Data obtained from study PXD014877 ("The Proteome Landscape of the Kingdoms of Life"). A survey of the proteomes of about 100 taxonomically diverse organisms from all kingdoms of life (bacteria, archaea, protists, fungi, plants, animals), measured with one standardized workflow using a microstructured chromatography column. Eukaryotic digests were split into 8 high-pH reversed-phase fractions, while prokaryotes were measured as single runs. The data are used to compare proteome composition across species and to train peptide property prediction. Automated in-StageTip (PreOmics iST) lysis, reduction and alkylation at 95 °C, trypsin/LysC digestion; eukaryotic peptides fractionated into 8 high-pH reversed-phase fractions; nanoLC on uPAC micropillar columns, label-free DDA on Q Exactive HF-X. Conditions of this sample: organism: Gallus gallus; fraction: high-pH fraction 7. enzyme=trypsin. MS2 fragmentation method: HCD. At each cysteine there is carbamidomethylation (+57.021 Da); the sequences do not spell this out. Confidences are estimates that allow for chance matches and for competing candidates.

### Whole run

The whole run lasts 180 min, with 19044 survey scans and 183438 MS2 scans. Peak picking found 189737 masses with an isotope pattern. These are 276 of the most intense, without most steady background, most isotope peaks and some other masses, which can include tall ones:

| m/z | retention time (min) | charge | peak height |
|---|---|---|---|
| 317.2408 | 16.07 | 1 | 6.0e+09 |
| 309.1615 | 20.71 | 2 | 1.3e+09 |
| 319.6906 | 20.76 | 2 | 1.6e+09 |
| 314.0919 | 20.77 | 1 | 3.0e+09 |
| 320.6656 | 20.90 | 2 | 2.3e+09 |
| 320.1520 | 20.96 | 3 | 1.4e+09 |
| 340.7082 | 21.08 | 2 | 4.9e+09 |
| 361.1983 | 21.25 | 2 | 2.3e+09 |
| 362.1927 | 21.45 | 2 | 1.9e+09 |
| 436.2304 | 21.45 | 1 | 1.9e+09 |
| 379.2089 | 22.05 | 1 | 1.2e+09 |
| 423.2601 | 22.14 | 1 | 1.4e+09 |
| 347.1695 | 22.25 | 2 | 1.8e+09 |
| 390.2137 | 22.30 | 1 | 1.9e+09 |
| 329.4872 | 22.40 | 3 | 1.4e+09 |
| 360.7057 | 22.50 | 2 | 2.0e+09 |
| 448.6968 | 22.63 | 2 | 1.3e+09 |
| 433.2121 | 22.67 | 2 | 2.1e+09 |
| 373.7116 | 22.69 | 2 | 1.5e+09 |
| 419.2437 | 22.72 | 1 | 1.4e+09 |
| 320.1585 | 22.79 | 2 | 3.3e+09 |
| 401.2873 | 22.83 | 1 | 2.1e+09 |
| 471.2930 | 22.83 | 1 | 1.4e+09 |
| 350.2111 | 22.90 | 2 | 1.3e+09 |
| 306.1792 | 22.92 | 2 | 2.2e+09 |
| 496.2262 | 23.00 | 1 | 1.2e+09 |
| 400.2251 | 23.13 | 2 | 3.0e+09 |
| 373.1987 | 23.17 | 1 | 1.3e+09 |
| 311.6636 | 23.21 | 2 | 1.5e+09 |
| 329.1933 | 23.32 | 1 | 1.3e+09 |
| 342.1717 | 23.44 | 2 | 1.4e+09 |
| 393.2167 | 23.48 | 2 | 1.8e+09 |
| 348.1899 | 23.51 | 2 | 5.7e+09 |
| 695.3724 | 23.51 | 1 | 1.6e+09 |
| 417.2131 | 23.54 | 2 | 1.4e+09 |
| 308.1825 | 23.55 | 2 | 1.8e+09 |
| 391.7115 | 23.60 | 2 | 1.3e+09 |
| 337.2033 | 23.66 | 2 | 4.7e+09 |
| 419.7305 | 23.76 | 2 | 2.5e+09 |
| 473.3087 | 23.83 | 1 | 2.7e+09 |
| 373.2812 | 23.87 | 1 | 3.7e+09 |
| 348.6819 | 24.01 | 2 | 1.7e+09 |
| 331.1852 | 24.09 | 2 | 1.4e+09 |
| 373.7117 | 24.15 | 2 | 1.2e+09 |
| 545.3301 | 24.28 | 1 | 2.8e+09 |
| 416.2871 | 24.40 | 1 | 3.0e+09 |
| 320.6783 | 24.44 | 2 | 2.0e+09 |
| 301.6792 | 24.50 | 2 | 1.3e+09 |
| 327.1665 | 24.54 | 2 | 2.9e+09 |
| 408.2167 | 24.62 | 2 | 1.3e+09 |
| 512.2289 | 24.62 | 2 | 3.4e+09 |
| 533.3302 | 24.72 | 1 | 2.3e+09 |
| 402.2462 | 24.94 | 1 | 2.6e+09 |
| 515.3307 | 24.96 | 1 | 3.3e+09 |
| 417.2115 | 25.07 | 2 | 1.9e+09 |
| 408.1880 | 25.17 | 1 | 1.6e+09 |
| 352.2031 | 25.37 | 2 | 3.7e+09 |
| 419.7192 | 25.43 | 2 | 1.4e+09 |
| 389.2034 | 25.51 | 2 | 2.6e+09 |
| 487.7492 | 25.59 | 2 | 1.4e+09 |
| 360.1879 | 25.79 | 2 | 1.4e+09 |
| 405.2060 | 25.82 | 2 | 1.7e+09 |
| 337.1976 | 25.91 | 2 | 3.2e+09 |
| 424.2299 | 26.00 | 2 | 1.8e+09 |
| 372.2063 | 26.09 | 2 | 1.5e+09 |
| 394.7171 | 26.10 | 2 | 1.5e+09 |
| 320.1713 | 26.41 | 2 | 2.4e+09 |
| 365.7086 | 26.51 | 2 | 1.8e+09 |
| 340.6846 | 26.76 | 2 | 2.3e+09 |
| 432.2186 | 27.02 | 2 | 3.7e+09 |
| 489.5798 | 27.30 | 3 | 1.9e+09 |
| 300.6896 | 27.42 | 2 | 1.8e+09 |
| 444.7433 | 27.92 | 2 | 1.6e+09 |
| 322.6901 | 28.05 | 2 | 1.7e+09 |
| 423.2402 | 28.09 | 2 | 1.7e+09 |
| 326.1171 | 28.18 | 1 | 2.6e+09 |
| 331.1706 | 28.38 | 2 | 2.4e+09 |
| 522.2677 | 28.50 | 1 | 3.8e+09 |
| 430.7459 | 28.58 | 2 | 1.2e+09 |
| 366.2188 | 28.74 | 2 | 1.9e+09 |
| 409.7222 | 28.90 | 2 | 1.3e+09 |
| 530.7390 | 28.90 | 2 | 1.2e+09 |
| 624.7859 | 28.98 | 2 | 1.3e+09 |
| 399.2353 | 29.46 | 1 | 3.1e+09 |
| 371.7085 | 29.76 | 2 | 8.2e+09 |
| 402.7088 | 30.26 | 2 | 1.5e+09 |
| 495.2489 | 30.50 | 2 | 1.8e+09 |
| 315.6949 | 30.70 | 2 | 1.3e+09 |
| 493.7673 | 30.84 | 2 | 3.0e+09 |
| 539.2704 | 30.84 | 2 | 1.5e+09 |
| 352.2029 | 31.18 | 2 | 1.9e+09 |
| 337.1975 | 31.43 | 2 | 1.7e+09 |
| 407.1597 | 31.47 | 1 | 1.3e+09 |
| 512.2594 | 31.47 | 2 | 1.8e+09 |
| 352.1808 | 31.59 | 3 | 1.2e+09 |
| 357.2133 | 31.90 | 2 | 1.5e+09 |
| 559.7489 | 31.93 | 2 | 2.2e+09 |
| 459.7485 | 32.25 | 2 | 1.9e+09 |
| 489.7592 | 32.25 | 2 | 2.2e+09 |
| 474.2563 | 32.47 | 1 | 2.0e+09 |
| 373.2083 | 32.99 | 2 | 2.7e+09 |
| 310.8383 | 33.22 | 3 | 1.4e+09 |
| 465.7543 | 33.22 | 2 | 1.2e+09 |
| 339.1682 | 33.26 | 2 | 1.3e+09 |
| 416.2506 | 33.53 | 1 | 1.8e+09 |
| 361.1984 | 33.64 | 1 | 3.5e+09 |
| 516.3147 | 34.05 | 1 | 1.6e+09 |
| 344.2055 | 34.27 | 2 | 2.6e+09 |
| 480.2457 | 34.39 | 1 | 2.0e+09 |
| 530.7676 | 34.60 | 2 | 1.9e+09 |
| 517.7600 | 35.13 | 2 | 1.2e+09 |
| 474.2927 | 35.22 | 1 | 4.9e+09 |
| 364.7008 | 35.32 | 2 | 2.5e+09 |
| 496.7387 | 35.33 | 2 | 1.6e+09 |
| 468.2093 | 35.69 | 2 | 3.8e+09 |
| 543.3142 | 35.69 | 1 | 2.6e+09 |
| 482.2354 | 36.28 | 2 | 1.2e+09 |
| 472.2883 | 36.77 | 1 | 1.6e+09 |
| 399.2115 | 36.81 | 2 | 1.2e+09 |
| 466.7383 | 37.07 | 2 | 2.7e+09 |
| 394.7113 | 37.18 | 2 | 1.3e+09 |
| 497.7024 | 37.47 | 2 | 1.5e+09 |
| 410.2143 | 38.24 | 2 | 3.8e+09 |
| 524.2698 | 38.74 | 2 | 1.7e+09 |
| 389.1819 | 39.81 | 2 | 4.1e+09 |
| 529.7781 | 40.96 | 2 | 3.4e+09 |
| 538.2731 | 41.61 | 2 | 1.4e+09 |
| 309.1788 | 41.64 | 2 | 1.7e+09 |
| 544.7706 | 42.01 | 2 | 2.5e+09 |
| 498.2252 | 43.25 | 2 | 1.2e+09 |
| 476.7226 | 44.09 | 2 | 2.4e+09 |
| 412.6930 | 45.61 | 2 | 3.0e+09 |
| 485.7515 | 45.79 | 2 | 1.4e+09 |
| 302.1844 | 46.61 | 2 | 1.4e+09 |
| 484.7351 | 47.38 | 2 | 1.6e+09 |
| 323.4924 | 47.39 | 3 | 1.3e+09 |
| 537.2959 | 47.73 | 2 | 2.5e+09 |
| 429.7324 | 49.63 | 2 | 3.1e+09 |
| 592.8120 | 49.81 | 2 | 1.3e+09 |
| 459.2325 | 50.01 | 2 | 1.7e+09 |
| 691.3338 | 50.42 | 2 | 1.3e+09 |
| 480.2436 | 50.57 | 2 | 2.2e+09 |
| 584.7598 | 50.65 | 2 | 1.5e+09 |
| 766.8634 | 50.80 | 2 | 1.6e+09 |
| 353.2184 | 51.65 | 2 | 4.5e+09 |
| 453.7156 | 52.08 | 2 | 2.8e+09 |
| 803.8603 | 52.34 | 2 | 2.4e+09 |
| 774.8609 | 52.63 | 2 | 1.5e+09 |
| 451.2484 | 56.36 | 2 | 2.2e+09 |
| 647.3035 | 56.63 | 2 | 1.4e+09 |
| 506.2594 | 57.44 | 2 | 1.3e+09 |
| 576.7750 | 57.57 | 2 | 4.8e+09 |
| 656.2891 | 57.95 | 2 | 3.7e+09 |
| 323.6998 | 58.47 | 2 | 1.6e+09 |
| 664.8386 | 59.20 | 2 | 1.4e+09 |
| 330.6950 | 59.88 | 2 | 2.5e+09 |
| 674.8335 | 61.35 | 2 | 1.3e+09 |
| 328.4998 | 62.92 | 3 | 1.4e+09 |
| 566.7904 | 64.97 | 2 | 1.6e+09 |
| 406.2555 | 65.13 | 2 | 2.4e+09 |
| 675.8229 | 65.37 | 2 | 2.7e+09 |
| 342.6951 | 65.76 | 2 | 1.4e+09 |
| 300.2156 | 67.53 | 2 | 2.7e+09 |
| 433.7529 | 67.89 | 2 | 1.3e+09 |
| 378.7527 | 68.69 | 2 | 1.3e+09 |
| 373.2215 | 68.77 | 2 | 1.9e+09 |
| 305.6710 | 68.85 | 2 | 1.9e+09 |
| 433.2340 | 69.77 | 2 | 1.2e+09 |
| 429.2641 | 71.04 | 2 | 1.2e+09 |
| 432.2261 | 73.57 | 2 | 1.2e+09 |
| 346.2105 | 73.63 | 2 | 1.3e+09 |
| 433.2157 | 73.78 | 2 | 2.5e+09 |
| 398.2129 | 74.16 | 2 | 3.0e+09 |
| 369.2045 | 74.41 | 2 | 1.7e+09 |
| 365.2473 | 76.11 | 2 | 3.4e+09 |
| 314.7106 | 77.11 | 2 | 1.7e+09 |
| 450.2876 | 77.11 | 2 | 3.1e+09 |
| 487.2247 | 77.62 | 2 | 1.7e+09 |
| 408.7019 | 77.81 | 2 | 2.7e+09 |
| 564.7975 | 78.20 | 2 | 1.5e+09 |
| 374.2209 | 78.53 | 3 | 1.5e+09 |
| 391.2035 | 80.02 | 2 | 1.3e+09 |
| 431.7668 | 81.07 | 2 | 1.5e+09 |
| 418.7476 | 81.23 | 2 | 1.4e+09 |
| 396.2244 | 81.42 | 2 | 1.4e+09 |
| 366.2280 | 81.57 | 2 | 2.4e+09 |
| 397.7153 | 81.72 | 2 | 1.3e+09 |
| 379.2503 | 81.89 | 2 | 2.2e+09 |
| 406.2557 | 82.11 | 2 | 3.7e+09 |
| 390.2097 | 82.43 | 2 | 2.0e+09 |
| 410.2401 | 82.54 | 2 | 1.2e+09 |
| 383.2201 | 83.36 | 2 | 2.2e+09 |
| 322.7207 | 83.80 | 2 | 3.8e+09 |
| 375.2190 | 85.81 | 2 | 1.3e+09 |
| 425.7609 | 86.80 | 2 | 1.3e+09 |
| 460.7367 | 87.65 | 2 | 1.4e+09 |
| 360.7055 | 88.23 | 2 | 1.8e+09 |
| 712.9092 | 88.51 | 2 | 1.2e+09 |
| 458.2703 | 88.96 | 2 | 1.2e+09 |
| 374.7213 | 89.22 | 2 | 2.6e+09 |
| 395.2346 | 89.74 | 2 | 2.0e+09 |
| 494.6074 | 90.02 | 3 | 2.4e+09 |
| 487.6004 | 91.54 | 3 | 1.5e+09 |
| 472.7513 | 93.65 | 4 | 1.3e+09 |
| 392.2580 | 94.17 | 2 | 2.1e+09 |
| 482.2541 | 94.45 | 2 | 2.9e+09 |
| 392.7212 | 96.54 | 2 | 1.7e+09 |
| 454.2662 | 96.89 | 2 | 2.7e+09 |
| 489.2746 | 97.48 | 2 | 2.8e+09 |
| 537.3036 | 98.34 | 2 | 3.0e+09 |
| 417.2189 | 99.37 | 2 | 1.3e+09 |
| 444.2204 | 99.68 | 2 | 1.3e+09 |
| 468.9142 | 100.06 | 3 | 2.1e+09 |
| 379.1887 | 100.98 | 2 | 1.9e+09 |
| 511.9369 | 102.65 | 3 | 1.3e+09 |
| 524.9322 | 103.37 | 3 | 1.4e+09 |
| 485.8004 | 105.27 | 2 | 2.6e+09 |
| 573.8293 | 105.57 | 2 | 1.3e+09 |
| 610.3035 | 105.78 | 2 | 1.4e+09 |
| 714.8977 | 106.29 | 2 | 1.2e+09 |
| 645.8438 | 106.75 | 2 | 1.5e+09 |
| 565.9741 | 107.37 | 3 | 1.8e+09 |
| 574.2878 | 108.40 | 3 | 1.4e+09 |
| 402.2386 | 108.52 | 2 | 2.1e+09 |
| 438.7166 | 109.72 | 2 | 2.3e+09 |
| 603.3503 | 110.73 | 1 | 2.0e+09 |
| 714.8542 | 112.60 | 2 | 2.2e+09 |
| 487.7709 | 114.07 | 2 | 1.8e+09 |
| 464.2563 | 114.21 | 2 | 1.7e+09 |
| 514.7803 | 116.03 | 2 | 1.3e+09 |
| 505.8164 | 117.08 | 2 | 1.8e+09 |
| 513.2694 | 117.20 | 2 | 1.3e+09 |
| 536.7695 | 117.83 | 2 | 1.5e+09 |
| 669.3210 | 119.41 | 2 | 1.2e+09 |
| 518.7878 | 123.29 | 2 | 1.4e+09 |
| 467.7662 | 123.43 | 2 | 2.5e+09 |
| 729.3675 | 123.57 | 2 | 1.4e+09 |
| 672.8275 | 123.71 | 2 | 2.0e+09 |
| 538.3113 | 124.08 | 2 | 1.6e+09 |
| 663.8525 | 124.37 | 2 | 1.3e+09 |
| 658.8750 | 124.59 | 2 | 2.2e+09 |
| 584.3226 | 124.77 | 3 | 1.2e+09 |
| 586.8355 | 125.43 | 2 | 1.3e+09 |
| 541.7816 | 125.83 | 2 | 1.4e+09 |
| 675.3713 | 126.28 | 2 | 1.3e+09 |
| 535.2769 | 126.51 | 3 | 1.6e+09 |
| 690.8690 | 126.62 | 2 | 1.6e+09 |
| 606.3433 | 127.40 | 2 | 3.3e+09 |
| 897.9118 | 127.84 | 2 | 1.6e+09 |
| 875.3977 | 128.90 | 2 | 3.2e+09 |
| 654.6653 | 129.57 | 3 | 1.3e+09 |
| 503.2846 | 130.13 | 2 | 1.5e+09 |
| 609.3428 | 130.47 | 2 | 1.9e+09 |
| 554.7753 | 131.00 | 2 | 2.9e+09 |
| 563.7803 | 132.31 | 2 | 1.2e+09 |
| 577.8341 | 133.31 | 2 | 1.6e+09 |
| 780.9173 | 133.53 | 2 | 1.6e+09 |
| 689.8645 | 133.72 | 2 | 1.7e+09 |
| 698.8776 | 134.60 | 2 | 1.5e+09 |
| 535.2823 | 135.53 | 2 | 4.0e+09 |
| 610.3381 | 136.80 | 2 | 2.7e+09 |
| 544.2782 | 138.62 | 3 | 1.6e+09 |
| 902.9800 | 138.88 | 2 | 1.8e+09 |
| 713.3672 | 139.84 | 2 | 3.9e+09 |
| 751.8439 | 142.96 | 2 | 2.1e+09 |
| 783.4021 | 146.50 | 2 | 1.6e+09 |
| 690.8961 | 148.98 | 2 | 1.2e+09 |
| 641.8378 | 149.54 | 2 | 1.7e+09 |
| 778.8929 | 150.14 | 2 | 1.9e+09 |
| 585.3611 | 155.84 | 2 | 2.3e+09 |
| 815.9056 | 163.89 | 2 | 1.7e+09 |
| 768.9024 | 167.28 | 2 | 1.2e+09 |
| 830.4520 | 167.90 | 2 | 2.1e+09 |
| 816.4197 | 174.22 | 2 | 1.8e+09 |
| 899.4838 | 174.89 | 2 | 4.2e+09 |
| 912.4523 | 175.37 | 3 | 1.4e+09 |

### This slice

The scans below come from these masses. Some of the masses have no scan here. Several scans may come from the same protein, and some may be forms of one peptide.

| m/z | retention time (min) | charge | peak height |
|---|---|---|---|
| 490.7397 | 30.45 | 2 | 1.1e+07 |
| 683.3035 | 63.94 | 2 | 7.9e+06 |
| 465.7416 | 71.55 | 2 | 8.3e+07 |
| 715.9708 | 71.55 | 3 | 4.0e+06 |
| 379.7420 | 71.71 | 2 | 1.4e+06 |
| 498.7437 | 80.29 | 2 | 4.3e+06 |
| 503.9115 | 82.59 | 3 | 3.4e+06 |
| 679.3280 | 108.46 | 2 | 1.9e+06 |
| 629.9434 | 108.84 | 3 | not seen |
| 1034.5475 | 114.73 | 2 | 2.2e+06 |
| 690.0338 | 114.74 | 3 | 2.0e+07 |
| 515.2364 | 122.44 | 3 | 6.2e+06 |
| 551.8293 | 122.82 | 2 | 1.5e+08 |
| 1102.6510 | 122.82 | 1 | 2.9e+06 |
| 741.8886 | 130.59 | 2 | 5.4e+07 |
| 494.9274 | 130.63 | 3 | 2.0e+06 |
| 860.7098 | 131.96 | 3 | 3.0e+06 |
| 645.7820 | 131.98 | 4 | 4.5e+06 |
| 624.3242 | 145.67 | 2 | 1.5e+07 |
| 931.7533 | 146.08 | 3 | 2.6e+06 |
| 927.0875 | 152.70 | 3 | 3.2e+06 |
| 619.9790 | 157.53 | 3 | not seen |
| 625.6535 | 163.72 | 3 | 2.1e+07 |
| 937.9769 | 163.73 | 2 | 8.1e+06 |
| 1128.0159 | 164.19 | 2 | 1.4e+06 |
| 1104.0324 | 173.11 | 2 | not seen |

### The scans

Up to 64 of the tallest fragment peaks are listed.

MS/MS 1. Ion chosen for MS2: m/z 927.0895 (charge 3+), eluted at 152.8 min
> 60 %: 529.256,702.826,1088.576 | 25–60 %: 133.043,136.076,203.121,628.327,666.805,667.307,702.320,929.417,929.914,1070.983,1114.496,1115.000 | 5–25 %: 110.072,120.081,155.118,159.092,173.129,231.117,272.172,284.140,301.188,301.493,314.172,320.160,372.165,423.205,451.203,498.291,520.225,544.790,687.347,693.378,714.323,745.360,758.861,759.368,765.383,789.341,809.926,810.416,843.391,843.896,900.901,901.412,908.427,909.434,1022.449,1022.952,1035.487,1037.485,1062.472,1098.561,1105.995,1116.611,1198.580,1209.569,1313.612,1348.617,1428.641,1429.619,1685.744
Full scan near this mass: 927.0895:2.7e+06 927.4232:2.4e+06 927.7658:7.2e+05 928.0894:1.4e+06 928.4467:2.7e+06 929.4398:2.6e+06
Suggested sequence: VMYGVSPWGDGSIDFENSAHVPCPR isolated at M+2, probability 99%
Fragment matches:
110.072,H immonium
120.081,F immonium
133.043,C(cam) immonium
136.076,Y immonium
159.092,W immonium
203.121,a2
231.117,b2
272.172,y2
320.160,int(YGV)
423.205,a4
451.203,b4
529.256,y4
628.327,y5
765.383,y6
843.391,y15^2+
843.896,y15^2+ iso1
900.901,y16^2+
929.417,y17^2+
929.914,y17^2+ iso1
1022.449,y18^2+
1022.952,y18^2+ iso1
1037.485,y9
1062.472,y19-NH3^2+
1070.983,y19^2+
1105.995,y20-NH3^2+
1114.496,y20^2+
1115.000,y20^2+ iso1
1313.612,y11
1428.641,y12

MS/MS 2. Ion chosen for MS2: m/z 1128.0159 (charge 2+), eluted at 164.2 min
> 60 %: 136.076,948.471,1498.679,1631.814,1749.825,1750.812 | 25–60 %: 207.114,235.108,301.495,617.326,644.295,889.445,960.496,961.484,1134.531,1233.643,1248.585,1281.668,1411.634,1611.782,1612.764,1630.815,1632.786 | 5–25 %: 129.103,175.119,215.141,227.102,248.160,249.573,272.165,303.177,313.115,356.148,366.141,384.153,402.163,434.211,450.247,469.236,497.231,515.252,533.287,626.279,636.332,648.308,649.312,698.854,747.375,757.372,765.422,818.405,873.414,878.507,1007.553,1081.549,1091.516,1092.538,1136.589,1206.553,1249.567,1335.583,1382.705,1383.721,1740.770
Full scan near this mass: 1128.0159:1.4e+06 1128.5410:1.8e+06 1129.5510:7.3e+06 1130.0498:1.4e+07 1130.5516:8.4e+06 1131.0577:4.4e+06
Suggested sequence: NGASAQDISYNGEPQSWFQR, probability 90%
Fragment matches:
136.076,Y immonium
175.119,y1
303.177,y2
313.115,b4-NH3
384.153,b5-NH3
402.163,int(SAQD)
450.247,y3
636.332,y4
948.471,y7
1134.531,y9
1248.585,y10
1411.634,y11
1498.679,y12
1611.782,y13

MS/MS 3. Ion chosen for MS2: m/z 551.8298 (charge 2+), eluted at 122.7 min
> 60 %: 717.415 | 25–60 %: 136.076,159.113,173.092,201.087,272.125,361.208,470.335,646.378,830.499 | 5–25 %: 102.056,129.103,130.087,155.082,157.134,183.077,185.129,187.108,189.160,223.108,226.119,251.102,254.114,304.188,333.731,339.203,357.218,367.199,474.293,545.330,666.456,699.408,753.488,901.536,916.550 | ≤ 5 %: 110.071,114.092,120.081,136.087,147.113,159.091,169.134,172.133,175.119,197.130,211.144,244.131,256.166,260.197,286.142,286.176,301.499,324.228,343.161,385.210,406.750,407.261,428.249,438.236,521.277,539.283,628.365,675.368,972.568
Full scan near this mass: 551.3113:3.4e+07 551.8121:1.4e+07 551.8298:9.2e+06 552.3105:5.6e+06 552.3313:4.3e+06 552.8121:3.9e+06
Suggested sequence: SVYSPVPILK, probability 99%
Fragment matches:
129.103,y1-H2O
130.087,y1-NH3
136.076,Y immonium
147.113,y1
159.113,a2
187.108,b2
260.197,y2
324.228,int(PIL)
333.731,y6^2+
470.335,y4
666.456,y6
753.488,y7
916.550,y8

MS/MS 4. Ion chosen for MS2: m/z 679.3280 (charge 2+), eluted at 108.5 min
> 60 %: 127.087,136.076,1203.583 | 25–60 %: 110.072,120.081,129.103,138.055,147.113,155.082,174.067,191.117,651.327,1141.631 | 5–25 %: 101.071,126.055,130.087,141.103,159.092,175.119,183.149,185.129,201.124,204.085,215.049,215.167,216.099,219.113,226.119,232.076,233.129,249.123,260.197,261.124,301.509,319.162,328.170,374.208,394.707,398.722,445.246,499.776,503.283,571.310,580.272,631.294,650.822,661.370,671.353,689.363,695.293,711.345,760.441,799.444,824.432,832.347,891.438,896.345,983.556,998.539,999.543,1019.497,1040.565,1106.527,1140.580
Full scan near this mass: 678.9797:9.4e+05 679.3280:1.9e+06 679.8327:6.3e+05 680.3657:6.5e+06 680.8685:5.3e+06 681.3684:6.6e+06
Suggested sequence: GPPSQAMWALGDK, probability 90%
Fragment matches:
101.071,Q immonium
127.087,a2
129.103,y1-H2O
130.087,y1-NH3
147.113,y1
155.082,b2
159.092,W immonium
319.162,y3
503.283,y5
650.822,y12^2+
671.353,y6-H2O
689.363,y6
891.438,y8
1019.497,y9
1106.527,y10
1203.583,y11

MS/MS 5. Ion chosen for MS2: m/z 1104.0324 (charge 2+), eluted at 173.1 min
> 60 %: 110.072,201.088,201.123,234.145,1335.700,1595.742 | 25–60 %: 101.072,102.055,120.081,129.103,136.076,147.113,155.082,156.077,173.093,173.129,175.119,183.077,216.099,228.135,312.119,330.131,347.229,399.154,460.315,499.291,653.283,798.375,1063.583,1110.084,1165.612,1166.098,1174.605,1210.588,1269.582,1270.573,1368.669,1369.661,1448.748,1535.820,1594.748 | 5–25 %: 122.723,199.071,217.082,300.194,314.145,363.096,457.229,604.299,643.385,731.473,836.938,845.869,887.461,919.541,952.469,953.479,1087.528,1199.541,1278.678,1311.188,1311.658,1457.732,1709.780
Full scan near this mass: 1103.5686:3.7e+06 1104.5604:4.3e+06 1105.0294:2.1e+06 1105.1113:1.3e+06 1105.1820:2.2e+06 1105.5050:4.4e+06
Suggested sequence: SLVQANPEVAMDSIVHMTQH, probability 85%; else other, probability 15%
Fragment matches:
101.072,Q immonium
102.055,E immonium
110.072,H immonium
156.077,y1
173.129,a2
201.123,b2
300.194,b3
499.291,b5
653.283,y5
952.469,y8
953.479,b18-H2O^2+
1269.582,y11
1594.748,y14

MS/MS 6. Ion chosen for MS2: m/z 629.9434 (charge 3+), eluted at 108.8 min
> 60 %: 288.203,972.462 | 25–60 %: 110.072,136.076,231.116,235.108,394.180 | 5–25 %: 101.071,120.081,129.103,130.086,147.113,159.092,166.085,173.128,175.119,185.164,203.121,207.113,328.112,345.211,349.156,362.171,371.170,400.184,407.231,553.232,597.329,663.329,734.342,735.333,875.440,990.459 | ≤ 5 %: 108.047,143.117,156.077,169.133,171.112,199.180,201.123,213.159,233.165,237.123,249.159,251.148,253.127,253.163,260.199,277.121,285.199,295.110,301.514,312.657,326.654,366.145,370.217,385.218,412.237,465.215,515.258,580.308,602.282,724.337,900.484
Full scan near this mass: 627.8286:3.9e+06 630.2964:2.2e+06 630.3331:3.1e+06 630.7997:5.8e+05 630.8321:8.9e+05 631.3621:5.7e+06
Suggested sequence: HMFHVAWEDPDDPYK isolated at M+1, probability 40%; else other, probability 60%
Fragment matches:
110.072,H immonium
120.081,F immonium
129.103,y1-H2O
130.086,y1-NH3
136.076,Y immonium
147.113,y1
159.092,W immonium
277.121,b4^2+
326.654,b5^2+
328.112,int(DPD)
362.171,b6^2+
407.231,y3
553.232,b4
734.342,y6

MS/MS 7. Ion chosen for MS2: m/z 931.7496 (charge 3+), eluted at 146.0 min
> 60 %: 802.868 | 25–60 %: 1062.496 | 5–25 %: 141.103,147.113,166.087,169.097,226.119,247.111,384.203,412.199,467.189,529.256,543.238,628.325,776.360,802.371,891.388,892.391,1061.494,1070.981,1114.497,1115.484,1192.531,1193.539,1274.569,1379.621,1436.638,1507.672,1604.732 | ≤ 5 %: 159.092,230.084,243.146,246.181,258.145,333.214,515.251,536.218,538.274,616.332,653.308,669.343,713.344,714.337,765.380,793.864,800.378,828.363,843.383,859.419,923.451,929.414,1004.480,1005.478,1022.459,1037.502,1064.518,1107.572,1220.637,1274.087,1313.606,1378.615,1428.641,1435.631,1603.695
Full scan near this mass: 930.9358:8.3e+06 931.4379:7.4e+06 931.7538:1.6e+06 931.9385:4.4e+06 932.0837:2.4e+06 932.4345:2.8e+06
Suggested sequence: VM[+15.9949]YGVSPWGDGSIDFENSAHVPCPR, probability 99%
Fragment matches:
159.092,W immonium
247.111,b2
258.145,int(GSI)
467.189,b4
529.256,y4
628.325,y5
653.308,b6
765.380,y6
843.383,y15^2+
892.391,y16-NH3^2+
923.451,y8
929.414,y17^2+
1022.459,y18^2+
1037.502,y9
1070.981,y19^2+
1114.497,y20^2+
1192.531,y22^2+
1274.087,y23^2+
1313.606,y11
1428.641,y12

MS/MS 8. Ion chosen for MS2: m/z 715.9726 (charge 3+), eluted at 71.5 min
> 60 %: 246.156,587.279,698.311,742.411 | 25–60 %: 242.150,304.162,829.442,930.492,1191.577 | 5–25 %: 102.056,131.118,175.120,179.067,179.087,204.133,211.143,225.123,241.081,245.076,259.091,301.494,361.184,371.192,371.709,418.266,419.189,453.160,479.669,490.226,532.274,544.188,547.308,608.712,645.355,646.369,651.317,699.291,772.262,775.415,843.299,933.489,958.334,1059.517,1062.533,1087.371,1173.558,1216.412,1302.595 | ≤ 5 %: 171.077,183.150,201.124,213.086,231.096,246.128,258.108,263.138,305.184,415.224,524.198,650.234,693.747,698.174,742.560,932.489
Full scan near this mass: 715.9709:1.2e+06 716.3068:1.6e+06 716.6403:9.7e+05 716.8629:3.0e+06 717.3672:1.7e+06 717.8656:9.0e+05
Suggested sequence: NSCHGSEADEETSPLLDER, probability 99%
Fragment matches:
102.056,E immonium
175.120,y1
241.081,b4-H2O^2+
304.162,y2
371.709,y6^2+
415.224,y7^2+
419.189,y3
479.669,b9^2+
532.274,y4
544.188,b10^2+
608.712,b11^2+
645.355,y5
650.234,b12-H2O^2+
693.747,b13-H2O^2+
742.411,y6
772.262,b7
829.442,y7
843.299,b8
930.492,y8
958.334,b9
1059.517,y9
1087.371,b10
1216.412,b11
Likely interfering peptide: IQEEGTEVELTGK, charge 2, m/z 716.86; its peaks: y2 204.133, b2 242.150, y3 305.184, b3 371.192, y4 418.266, y5 547.308, y7 775.415, y9 933.489, y10 1062.533, y11 1191.577

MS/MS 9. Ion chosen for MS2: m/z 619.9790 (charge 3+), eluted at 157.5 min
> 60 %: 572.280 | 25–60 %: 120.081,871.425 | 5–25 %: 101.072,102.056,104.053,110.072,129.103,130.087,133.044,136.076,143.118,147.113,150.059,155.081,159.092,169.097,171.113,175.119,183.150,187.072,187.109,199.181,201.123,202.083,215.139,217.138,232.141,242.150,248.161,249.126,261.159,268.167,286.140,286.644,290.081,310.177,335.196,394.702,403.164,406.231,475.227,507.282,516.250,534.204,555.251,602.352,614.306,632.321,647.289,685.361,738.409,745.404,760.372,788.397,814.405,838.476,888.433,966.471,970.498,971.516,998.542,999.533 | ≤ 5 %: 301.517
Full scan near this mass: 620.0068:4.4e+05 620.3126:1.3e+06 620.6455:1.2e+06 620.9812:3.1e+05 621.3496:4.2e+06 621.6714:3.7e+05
Suggested sequence: MLCEILQVGELPNEGR, probability 99%
Fragment matches:
101.072,Q immonium
102.056,E immonium
104.053,M immonium
133.044,C(cam) immonium
175.119,y1
217.138,a2
232.141,y2
286.140,int(VGE)
286.644,y5^2+
403.164,int(LCE)
475.227,y4
516.250,int(LCEI)
534.204,b4
555.251,y5-NH3
572.280,y5
614.306,prec-NH3^3+
647.289,b5
685.361,y6
760.372,b6
814.405,y7
871.425,y8
888.433,b7
970.498,y9

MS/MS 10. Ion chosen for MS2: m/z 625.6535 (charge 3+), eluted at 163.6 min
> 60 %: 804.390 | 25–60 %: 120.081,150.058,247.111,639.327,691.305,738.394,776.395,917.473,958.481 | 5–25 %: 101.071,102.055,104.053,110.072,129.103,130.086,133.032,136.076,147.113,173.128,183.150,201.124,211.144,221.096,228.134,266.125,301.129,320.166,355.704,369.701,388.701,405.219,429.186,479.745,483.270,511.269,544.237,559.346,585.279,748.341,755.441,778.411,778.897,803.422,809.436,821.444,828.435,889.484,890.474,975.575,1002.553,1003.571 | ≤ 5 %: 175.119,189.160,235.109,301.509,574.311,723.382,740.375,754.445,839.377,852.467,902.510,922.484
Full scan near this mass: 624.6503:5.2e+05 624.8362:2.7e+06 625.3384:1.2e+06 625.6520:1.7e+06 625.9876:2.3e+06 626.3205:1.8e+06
Suggested sequence: EREEFLIPIYHQVAM, probability 99%
Fragment matches:
101.071,Q immonium
102.055,a1
104.053,M immonium
110.072,H immonium
120.081,F immonium
136.076,Y immonium
150.058,y1
183.150,int(IP-CO)
211.144,int(IP)
221.096,y2
228.134,int(QV)
266.125,int(HQ)
301.129,int(YH)
320.166,y3
429.186,int(YHQ)
479.745,y8^2+
511.269,int(PIYH)
544.237,b4
585.279,y5
639.327,int(PIYHQ)
691.305,b5
738.394,int(PIYHQV)
748.341,y6
776.395,a6
804.390,b6
889.484,a7
917.473,b7
958.481,y8

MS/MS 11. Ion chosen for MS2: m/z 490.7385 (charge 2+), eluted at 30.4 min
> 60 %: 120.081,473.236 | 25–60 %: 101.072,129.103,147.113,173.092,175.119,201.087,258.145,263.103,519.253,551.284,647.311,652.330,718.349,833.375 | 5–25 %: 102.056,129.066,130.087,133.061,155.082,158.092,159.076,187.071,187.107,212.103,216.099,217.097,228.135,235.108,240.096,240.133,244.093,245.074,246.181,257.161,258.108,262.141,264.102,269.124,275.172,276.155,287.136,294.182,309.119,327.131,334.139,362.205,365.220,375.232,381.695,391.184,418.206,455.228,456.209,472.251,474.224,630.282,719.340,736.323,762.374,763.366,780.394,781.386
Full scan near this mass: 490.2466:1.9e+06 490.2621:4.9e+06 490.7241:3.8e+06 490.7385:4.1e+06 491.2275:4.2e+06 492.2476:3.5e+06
Suggested sequence: AEQTGEAFK, probability 99%
Fragment matches:
101.072,Q immonium
102.056,E immonium
120.081,F immonium
129.103,y1-H2O
130.087,y1-NH3
147.113,y1
173.092,a2
201.087,b2
240.096,int(GEA-H2O)
258.108,int(GEA)
269.124,int(QTG-H2O)
287.136,int(QTG)
294.182,y2
365.220,y3
381.695,y7-H2O^2+
455.228,y8^2+
551.284,y5
652.330,y6
762.374,y7-H2O
763.366,y7-NH3
780.394,y7

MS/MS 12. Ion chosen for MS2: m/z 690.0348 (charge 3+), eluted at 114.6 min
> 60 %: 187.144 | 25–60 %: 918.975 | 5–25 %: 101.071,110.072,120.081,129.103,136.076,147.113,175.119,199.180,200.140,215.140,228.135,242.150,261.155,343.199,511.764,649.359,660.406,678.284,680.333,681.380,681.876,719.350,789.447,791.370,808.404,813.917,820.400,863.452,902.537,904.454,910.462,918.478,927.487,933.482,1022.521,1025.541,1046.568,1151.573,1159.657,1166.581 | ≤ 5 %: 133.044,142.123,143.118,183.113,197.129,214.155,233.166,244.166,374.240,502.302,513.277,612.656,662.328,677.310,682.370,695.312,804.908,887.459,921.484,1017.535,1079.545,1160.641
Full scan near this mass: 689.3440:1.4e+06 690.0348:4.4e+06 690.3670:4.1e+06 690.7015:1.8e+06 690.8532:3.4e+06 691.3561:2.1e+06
Suggested sequence: TIQVENSHIILTGCGALNK, probability 99%
Fragment matches:
101.071,Q immonium
110.072,H immonium
129.103,y1-H2O
133.044,C(cam) immonium
147.113,y1
187.144,a2
197.129,b2-H2O
200.140,int(QV-CO)
214.155,int(IQ-CO)
215.140,b2
228.135,int(QV)
242.150,int(IQ)
261.155,y2
343.199,b3
374.240,y3
502.302,y5
511.764,b9^2+
662.328,y6
719.350,y7
804.908,y15-H2O^2+
813.917,y15^2+
820.400,y8
863.452,y16^2+
918.478,y17-H2O^2+
918.975,y17-NH3^2+
927.487,y17^2+
933.482,y9
1022.521,b9
1046.568,y10
1159.657,y11

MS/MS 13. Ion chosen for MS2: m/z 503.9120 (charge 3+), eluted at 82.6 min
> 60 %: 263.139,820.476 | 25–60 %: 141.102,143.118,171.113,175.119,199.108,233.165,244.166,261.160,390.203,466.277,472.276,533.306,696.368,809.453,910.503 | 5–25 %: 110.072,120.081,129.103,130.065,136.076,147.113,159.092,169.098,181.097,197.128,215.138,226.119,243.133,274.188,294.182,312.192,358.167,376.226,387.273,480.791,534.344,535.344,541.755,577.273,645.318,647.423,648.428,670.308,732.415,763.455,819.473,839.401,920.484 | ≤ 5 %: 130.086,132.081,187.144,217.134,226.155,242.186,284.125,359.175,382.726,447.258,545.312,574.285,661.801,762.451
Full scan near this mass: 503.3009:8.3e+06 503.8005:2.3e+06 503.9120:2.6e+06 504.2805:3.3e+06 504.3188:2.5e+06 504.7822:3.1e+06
Suggested sequence: AVWAGWGHASENPK, probability 98%
Fragment matches:
110.072,H immonium
129.103,y1-H2O
130.086,y1-NH3
143.118,a2
147.113,y1
159.092,W immonium
171.113,b2
226.155,y2-H2O
244.166,y2
541.755,y10^2+
574.285,y5
577.273,y11^2+
645.318,y6
661.801,y12-NH3^2+
670.308,y12^2+
839.401,y8

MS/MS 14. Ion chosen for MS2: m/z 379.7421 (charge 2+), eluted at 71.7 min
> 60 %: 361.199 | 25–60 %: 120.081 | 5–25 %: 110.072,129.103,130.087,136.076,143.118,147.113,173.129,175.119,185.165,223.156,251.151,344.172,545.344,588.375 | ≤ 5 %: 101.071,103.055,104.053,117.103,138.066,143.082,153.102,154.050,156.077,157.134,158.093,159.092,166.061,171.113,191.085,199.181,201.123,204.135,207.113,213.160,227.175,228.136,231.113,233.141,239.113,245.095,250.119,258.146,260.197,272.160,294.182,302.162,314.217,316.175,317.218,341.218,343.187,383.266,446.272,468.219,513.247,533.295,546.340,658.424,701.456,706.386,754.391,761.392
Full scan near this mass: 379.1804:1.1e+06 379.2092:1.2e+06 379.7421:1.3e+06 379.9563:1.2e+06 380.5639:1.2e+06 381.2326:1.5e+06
Suggested sequence: GLSLQIK, probability 60%; else other, probability 40%
Fragment matches:
101.071,Q immonium
129.103,y1-H2O
130.087,y1-NH3
143.118,a2
147.113,y1
153.102,b2-H2O
171.113,b2
258.146,b3
260.197,y2
588.375,y5
701.456,y6

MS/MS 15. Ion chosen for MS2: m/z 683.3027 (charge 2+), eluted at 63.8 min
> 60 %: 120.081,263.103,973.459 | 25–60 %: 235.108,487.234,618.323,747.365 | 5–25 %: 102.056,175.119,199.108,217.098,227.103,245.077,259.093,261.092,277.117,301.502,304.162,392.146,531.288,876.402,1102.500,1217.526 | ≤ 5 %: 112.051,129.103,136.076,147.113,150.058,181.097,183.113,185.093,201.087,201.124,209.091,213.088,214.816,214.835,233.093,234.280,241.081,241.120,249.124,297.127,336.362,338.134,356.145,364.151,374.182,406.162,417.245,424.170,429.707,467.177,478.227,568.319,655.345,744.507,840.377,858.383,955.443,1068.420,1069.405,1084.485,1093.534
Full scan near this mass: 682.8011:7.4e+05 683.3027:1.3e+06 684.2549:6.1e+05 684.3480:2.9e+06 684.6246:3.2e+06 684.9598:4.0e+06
Suggested sequence: none found

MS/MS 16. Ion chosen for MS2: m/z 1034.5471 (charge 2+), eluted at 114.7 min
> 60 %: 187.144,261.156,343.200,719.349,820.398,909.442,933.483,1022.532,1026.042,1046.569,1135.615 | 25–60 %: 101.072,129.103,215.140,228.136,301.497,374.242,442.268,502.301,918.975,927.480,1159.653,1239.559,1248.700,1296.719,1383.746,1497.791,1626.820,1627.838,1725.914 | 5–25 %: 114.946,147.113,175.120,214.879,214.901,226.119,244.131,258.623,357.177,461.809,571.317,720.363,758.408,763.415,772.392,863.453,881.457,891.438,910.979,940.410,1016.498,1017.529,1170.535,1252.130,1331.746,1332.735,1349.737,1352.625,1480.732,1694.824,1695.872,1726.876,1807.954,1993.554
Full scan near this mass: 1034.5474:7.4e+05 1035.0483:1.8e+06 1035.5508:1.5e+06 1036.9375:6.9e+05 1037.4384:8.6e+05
The same neutral mass as scan 12, at another charge and at about the same time. Shared peaks include that scan's y5, y7, y8, y9, y10, y11, y16^2+ and y17^2+.
Suggested sequence: TIQVENSHIILTGCGALNK, probability 99%
Fragment matches:
101.072,Q immonium
129.103,y1-H2O
147.113,y1
187.144,a2
215.140,b2
228.136,int(QV)
244.131,y2-NH3
261.156,y2
343.200,b3
357.177,int(QVE)
374.242,y3
442.268,b4
502.301,y5
571.317,b5
719.349,y7
772.392,b7
820.398,y8
863.453,y16^2+
881.457,a8
891.438,b8-H2O
909.442,b8
918.975,y17-NH3^2+
927.480,y17^2+
933.483,y9
1022.532,b9
1026.042,prec-NH3^2+
1046.569,y10
1135.615,b10
1159.653,y11
1248.700,b11
1296.719,y12
1331.746,b12-H2O
1332.735,b12-NH3
1349.737,b12
1383.746,y13
1497.791,y14
1626.820,y15
1725.914,y16
1807.954,b17

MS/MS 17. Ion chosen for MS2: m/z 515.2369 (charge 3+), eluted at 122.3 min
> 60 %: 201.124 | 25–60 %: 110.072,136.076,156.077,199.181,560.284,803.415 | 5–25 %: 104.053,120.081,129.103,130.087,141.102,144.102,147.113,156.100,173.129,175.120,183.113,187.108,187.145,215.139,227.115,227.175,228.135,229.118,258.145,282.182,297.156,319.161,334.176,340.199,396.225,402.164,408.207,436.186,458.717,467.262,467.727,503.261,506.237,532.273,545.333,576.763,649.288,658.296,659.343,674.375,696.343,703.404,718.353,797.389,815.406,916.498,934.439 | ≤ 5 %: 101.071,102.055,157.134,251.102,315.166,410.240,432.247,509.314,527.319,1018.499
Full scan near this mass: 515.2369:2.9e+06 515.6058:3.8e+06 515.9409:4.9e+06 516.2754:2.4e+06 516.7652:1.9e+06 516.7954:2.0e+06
Suggested sequence: DIYSMHTFLCEK, probability 99%
Fragment matches:
102.055,E immonium
104.053,M immonium
110.072,H immonium
120.081,F immonium
129.103,y1-H2O
130.087,y1-NH3
136.076,Y immonium
147.113,y1
201.124,a2
229.118,b2
258.145,y2-H2O
436.186,y3
458.717,y7-H2O^2+
467.727,y7^2+
576.763,y9^2+
649.288,y10-H2O^2+
658.296,y10^2+
696.343,y5
797.389,y6
934.439,y7

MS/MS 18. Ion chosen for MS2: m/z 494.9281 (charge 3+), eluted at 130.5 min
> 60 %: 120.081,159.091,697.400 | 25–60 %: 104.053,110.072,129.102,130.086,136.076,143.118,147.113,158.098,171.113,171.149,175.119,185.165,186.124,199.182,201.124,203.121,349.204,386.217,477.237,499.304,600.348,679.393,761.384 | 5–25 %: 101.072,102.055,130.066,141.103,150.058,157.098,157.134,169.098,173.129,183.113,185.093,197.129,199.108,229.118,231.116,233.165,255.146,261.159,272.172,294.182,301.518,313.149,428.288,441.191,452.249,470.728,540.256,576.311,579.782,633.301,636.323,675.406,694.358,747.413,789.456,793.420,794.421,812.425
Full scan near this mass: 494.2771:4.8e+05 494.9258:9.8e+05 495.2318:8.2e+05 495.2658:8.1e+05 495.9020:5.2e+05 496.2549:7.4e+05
Suggested sequence: GGSWAVIDPTINPR, probability 99%
Fragment matches:
159.091,W immonium
175.119,y1
255.146,y2-NH3
272.172,y2
349.204,y6^2+
386.217,y3
441.191,b5-H2O
499.304,y4
540.256,b6-H2O
600.348,y5
679.393,y6-H2O
697.400,y6
794.421,y7-H2O
812.425,y7

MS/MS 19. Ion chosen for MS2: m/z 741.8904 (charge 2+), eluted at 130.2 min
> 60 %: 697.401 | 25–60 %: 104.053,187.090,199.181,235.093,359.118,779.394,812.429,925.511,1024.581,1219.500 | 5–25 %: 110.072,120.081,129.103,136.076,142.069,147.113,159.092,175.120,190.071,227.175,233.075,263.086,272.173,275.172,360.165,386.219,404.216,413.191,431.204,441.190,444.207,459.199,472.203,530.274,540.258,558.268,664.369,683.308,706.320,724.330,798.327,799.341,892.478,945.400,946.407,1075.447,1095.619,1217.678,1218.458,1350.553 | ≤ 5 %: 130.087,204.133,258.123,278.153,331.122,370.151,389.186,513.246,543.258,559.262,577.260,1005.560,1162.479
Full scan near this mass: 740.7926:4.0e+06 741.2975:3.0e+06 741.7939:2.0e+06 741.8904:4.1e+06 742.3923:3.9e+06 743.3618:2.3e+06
Same neutral mass as scan 18, in a different charge state and at about the same time. Recurring here: that scan's y1, y2, y3, y6 and y7.
Suggested sequence: GGSWAVIDPTINPR, probability 99%
Fragment matches:
159.092,W immonium
175.120,y1
272.173,y2
370.151,b4-H2O
386.219,y3
431.204,a5
441.190,b5-H2O
459.199,b5
530.274,a6
540.258,b6-H2O
558.268,b6
697.401,y6
812.429,y7
925.511,y8
1024.581,y9
1095.619,y10

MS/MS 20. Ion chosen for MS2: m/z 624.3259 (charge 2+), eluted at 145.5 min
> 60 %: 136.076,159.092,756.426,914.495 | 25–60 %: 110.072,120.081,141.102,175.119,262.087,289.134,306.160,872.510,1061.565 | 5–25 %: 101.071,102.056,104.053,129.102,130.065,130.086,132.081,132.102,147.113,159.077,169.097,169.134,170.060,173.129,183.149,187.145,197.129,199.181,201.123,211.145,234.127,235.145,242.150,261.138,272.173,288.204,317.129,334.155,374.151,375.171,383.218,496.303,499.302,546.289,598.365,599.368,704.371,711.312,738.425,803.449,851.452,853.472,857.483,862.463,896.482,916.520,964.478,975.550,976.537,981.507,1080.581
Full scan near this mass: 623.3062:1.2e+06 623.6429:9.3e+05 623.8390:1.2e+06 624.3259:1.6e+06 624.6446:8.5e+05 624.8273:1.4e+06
Suggested sequence: WFGTPIEELR, probability 99%
Fragment matches:
102.056,E immonium
120.081,F immonium
159.092,W immonium
175.119,y1
288.204,y2
306.160,a2
334.155,b2
546.289,y4
756.426,y6
896.482,y8-H2O
914.495,y8
1061.565,y9

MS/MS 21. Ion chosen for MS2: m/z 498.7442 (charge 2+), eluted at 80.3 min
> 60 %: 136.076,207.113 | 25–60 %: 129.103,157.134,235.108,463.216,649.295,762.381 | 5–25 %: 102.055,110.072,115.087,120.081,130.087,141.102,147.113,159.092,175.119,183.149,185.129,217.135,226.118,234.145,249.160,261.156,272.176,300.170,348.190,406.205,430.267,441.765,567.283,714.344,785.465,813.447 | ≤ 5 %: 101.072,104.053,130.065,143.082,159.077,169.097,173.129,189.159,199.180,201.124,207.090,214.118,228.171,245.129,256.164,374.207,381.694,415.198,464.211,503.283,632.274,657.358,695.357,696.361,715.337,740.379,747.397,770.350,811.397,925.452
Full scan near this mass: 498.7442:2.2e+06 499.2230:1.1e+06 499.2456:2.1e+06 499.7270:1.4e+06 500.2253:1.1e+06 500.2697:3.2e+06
Suggested sequence: AYLWDSNK, probability 99%
Fragment matches:
129.103,y1-H2O
130.087,y1-NH3
136.076,Y immonium
147.113,y1
159.092,W immonium
207.113,a2
235.108,b2
261.156,y2
272.176,int(LW-CO)
300.170,int(LW)
348.190,b3
381.694,y6^2+
415.198,int(LWD)
463.216,y4
632.274,y5-NH3
649.295,b5
762.381,y6
925.452,y7

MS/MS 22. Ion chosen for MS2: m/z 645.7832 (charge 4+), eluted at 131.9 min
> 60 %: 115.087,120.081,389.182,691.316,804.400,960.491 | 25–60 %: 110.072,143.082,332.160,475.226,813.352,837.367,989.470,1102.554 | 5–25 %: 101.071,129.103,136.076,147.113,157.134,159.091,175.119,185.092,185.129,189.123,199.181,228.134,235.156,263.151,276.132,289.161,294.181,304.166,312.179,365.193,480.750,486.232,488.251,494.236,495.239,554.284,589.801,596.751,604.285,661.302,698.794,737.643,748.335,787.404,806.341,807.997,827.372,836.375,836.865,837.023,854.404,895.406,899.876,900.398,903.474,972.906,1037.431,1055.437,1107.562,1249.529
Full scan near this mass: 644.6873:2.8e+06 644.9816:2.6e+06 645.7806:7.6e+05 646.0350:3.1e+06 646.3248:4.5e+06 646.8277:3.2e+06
Suggested sequence: AAGGLHEFADSQFGHCFSWGENR, probability 99%
Fragment matches:
101.071,Q immonium
110.072,H immonium
115.087,a2
120.081,F immonium
143.082,b2
159.091,W immonium
175.119,y1
228.134,int(GGL)
289.161,y2
365.193,int(GGLH)
475.226,y4
596.751,y9^2+
661.302,y5
698.794,y11^2+
737.643,y18^3+
748.335,y6
806.341,y13^2+
813.352,y21^3+
837.023,y22^3+
854.404,b9
895.406,y7
972.906,y16^2+
1037.431,y17^2+
1055.437,y8
1249.529,y10

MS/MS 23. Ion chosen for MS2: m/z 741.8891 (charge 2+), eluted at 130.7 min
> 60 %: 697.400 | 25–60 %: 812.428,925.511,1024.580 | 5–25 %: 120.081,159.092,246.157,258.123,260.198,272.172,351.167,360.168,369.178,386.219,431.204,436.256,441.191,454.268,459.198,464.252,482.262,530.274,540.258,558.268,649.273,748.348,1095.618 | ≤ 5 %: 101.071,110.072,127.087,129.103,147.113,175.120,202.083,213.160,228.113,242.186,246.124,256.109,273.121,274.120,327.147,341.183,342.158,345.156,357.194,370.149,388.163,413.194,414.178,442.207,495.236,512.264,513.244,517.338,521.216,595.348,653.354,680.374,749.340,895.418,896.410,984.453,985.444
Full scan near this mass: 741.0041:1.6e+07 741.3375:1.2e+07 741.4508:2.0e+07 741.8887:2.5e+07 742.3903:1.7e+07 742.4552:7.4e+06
Same neutral mass as scan 18, in a different charge state and at about the same time. Recurring here: scan 18's y1, y2, y3, y6 and y7.
Suggested sequence: GGSWAVIDPTINPR, probability 99%
Fragment matches:
159.092,W immonium
175.120,y1
202.083,b3
213.160,int(VI)
246.124,int(SW-CO)
256.109,int(SW-H2O)
258.123,int(WA)
272.172,y2
274.120,int(SW)
327.147,int(SWA-H2O)
345.156,int(SWA)
357.194,int(WAV)
360.168,a4
370.149,b4-H2O
386.219,y3
388.163,b4
431.204,a5
441.191,b5-H2O
459.198,b5
530.274,a6
540.258,b6-H2O
558.268,b6
680.374,y6-NH3
697.400,y6
812.428,y7
925.511,y8
1024.580,y9
1095.618,y10

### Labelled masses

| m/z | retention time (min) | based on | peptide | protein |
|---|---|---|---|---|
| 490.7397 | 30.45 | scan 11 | AEQTGEAFK | PARG |
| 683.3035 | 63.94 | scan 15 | unknown | - |
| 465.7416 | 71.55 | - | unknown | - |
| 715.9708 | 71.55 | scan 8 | NSCHGSEADEETSPLLDER | PARG |
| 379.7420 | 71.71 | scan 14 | GLSLQIK (uncertain) | - |
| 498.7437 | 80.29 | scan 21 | AYLWDSNK | ACAC |
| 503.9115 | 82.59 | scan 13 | AVWAGWGHASENPK | ACAC (or a close relative) |
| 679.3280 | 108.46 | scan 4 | GPPSQAMWALGDK | ACAC (or a close relative) |
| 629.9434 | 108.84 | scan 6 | HMFHVAWEDPDDPYK isolated at M+1 (only a guess) | ACAC, if the peptide is right |
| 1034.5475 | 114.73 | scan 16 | TIQVENSHIILTGCGALNK | ACAC |
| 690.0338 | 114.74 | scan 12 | TIQVENSHIILTGCGALNK | ACAC |
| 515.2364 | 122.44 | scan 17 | DIYSMHTFLCEK | PARG |
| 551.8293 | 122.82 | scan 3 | SVYSPVPILK | ACAC |
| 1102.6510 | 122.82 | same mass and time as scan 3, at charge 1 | SVYSPVPILK | ACAC |
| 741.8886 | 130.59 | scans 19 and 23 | GGSWAVIDPTINPR | ACAC |
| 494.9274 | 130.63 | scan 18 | GGSWAVIDPTINPR | ACAC |
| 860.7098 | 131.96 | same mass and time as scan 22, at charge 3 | AAGGLHEFADSQFGHCFSWGENR | ACAC (or a close relative) |
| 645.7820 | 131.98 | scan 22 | AAGGLHEFADSQFGHCFSWGENR | ACAC (or a close relative) |
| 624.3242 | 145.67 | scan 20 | WFGTPIEELR | PARG |
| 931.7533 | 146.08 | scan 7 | VM[+15.9949]YGVSPWGDGSIDFENSAHVPCPR | ACAC |
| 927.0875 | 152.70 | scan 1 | VMYGVSPWGDGSIDFENSAHVPCPR isolated at M+2 | ACAC |
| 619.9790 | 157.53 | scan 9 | MLCEILQVGELPNEGR | ELMO2 |
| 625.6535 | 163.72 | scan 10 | EREEFLIPIYHQVAM | ACAC |
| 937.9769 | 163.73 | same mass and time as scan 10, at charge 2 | EREEFLIPIYHQVAM | ACAC |
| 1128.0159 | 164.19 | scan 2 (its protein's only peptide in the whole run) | NGASAQDISYNGEPQSWFQR | Dnmt1 (rests on one peptide) |
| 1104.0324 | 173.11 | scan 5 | SLVQANPEVAMDSIVHMTQH | ACAC (or a close relative) |

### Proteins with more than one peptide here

- Scans 1, 3, 4, 5, 7, 10, 12, 13, 16, 18, 19, 21, 22 and 23: 10 peptides of Acetyl-CoA carboxylase (ACAC, P11029). These scans cover residues 204-217, 231-243, 478-502, 545-567, 1815-1833, 1882-1891, 2067-2080, 2147-2161, 2238-2245 and 2283-2302 of its 2324 residues. 4 of the peptides could also come from a close relative. Scan 6 may belong here too.
- Scans 8, 11, 17 and 20: 4 peptides of poly(ADP-ribose) glycohydrolase (PARG, A0A8V0YA90). These scans cover residues 151-159, 291-309, 430-439 and 887-898 of its 956 residues.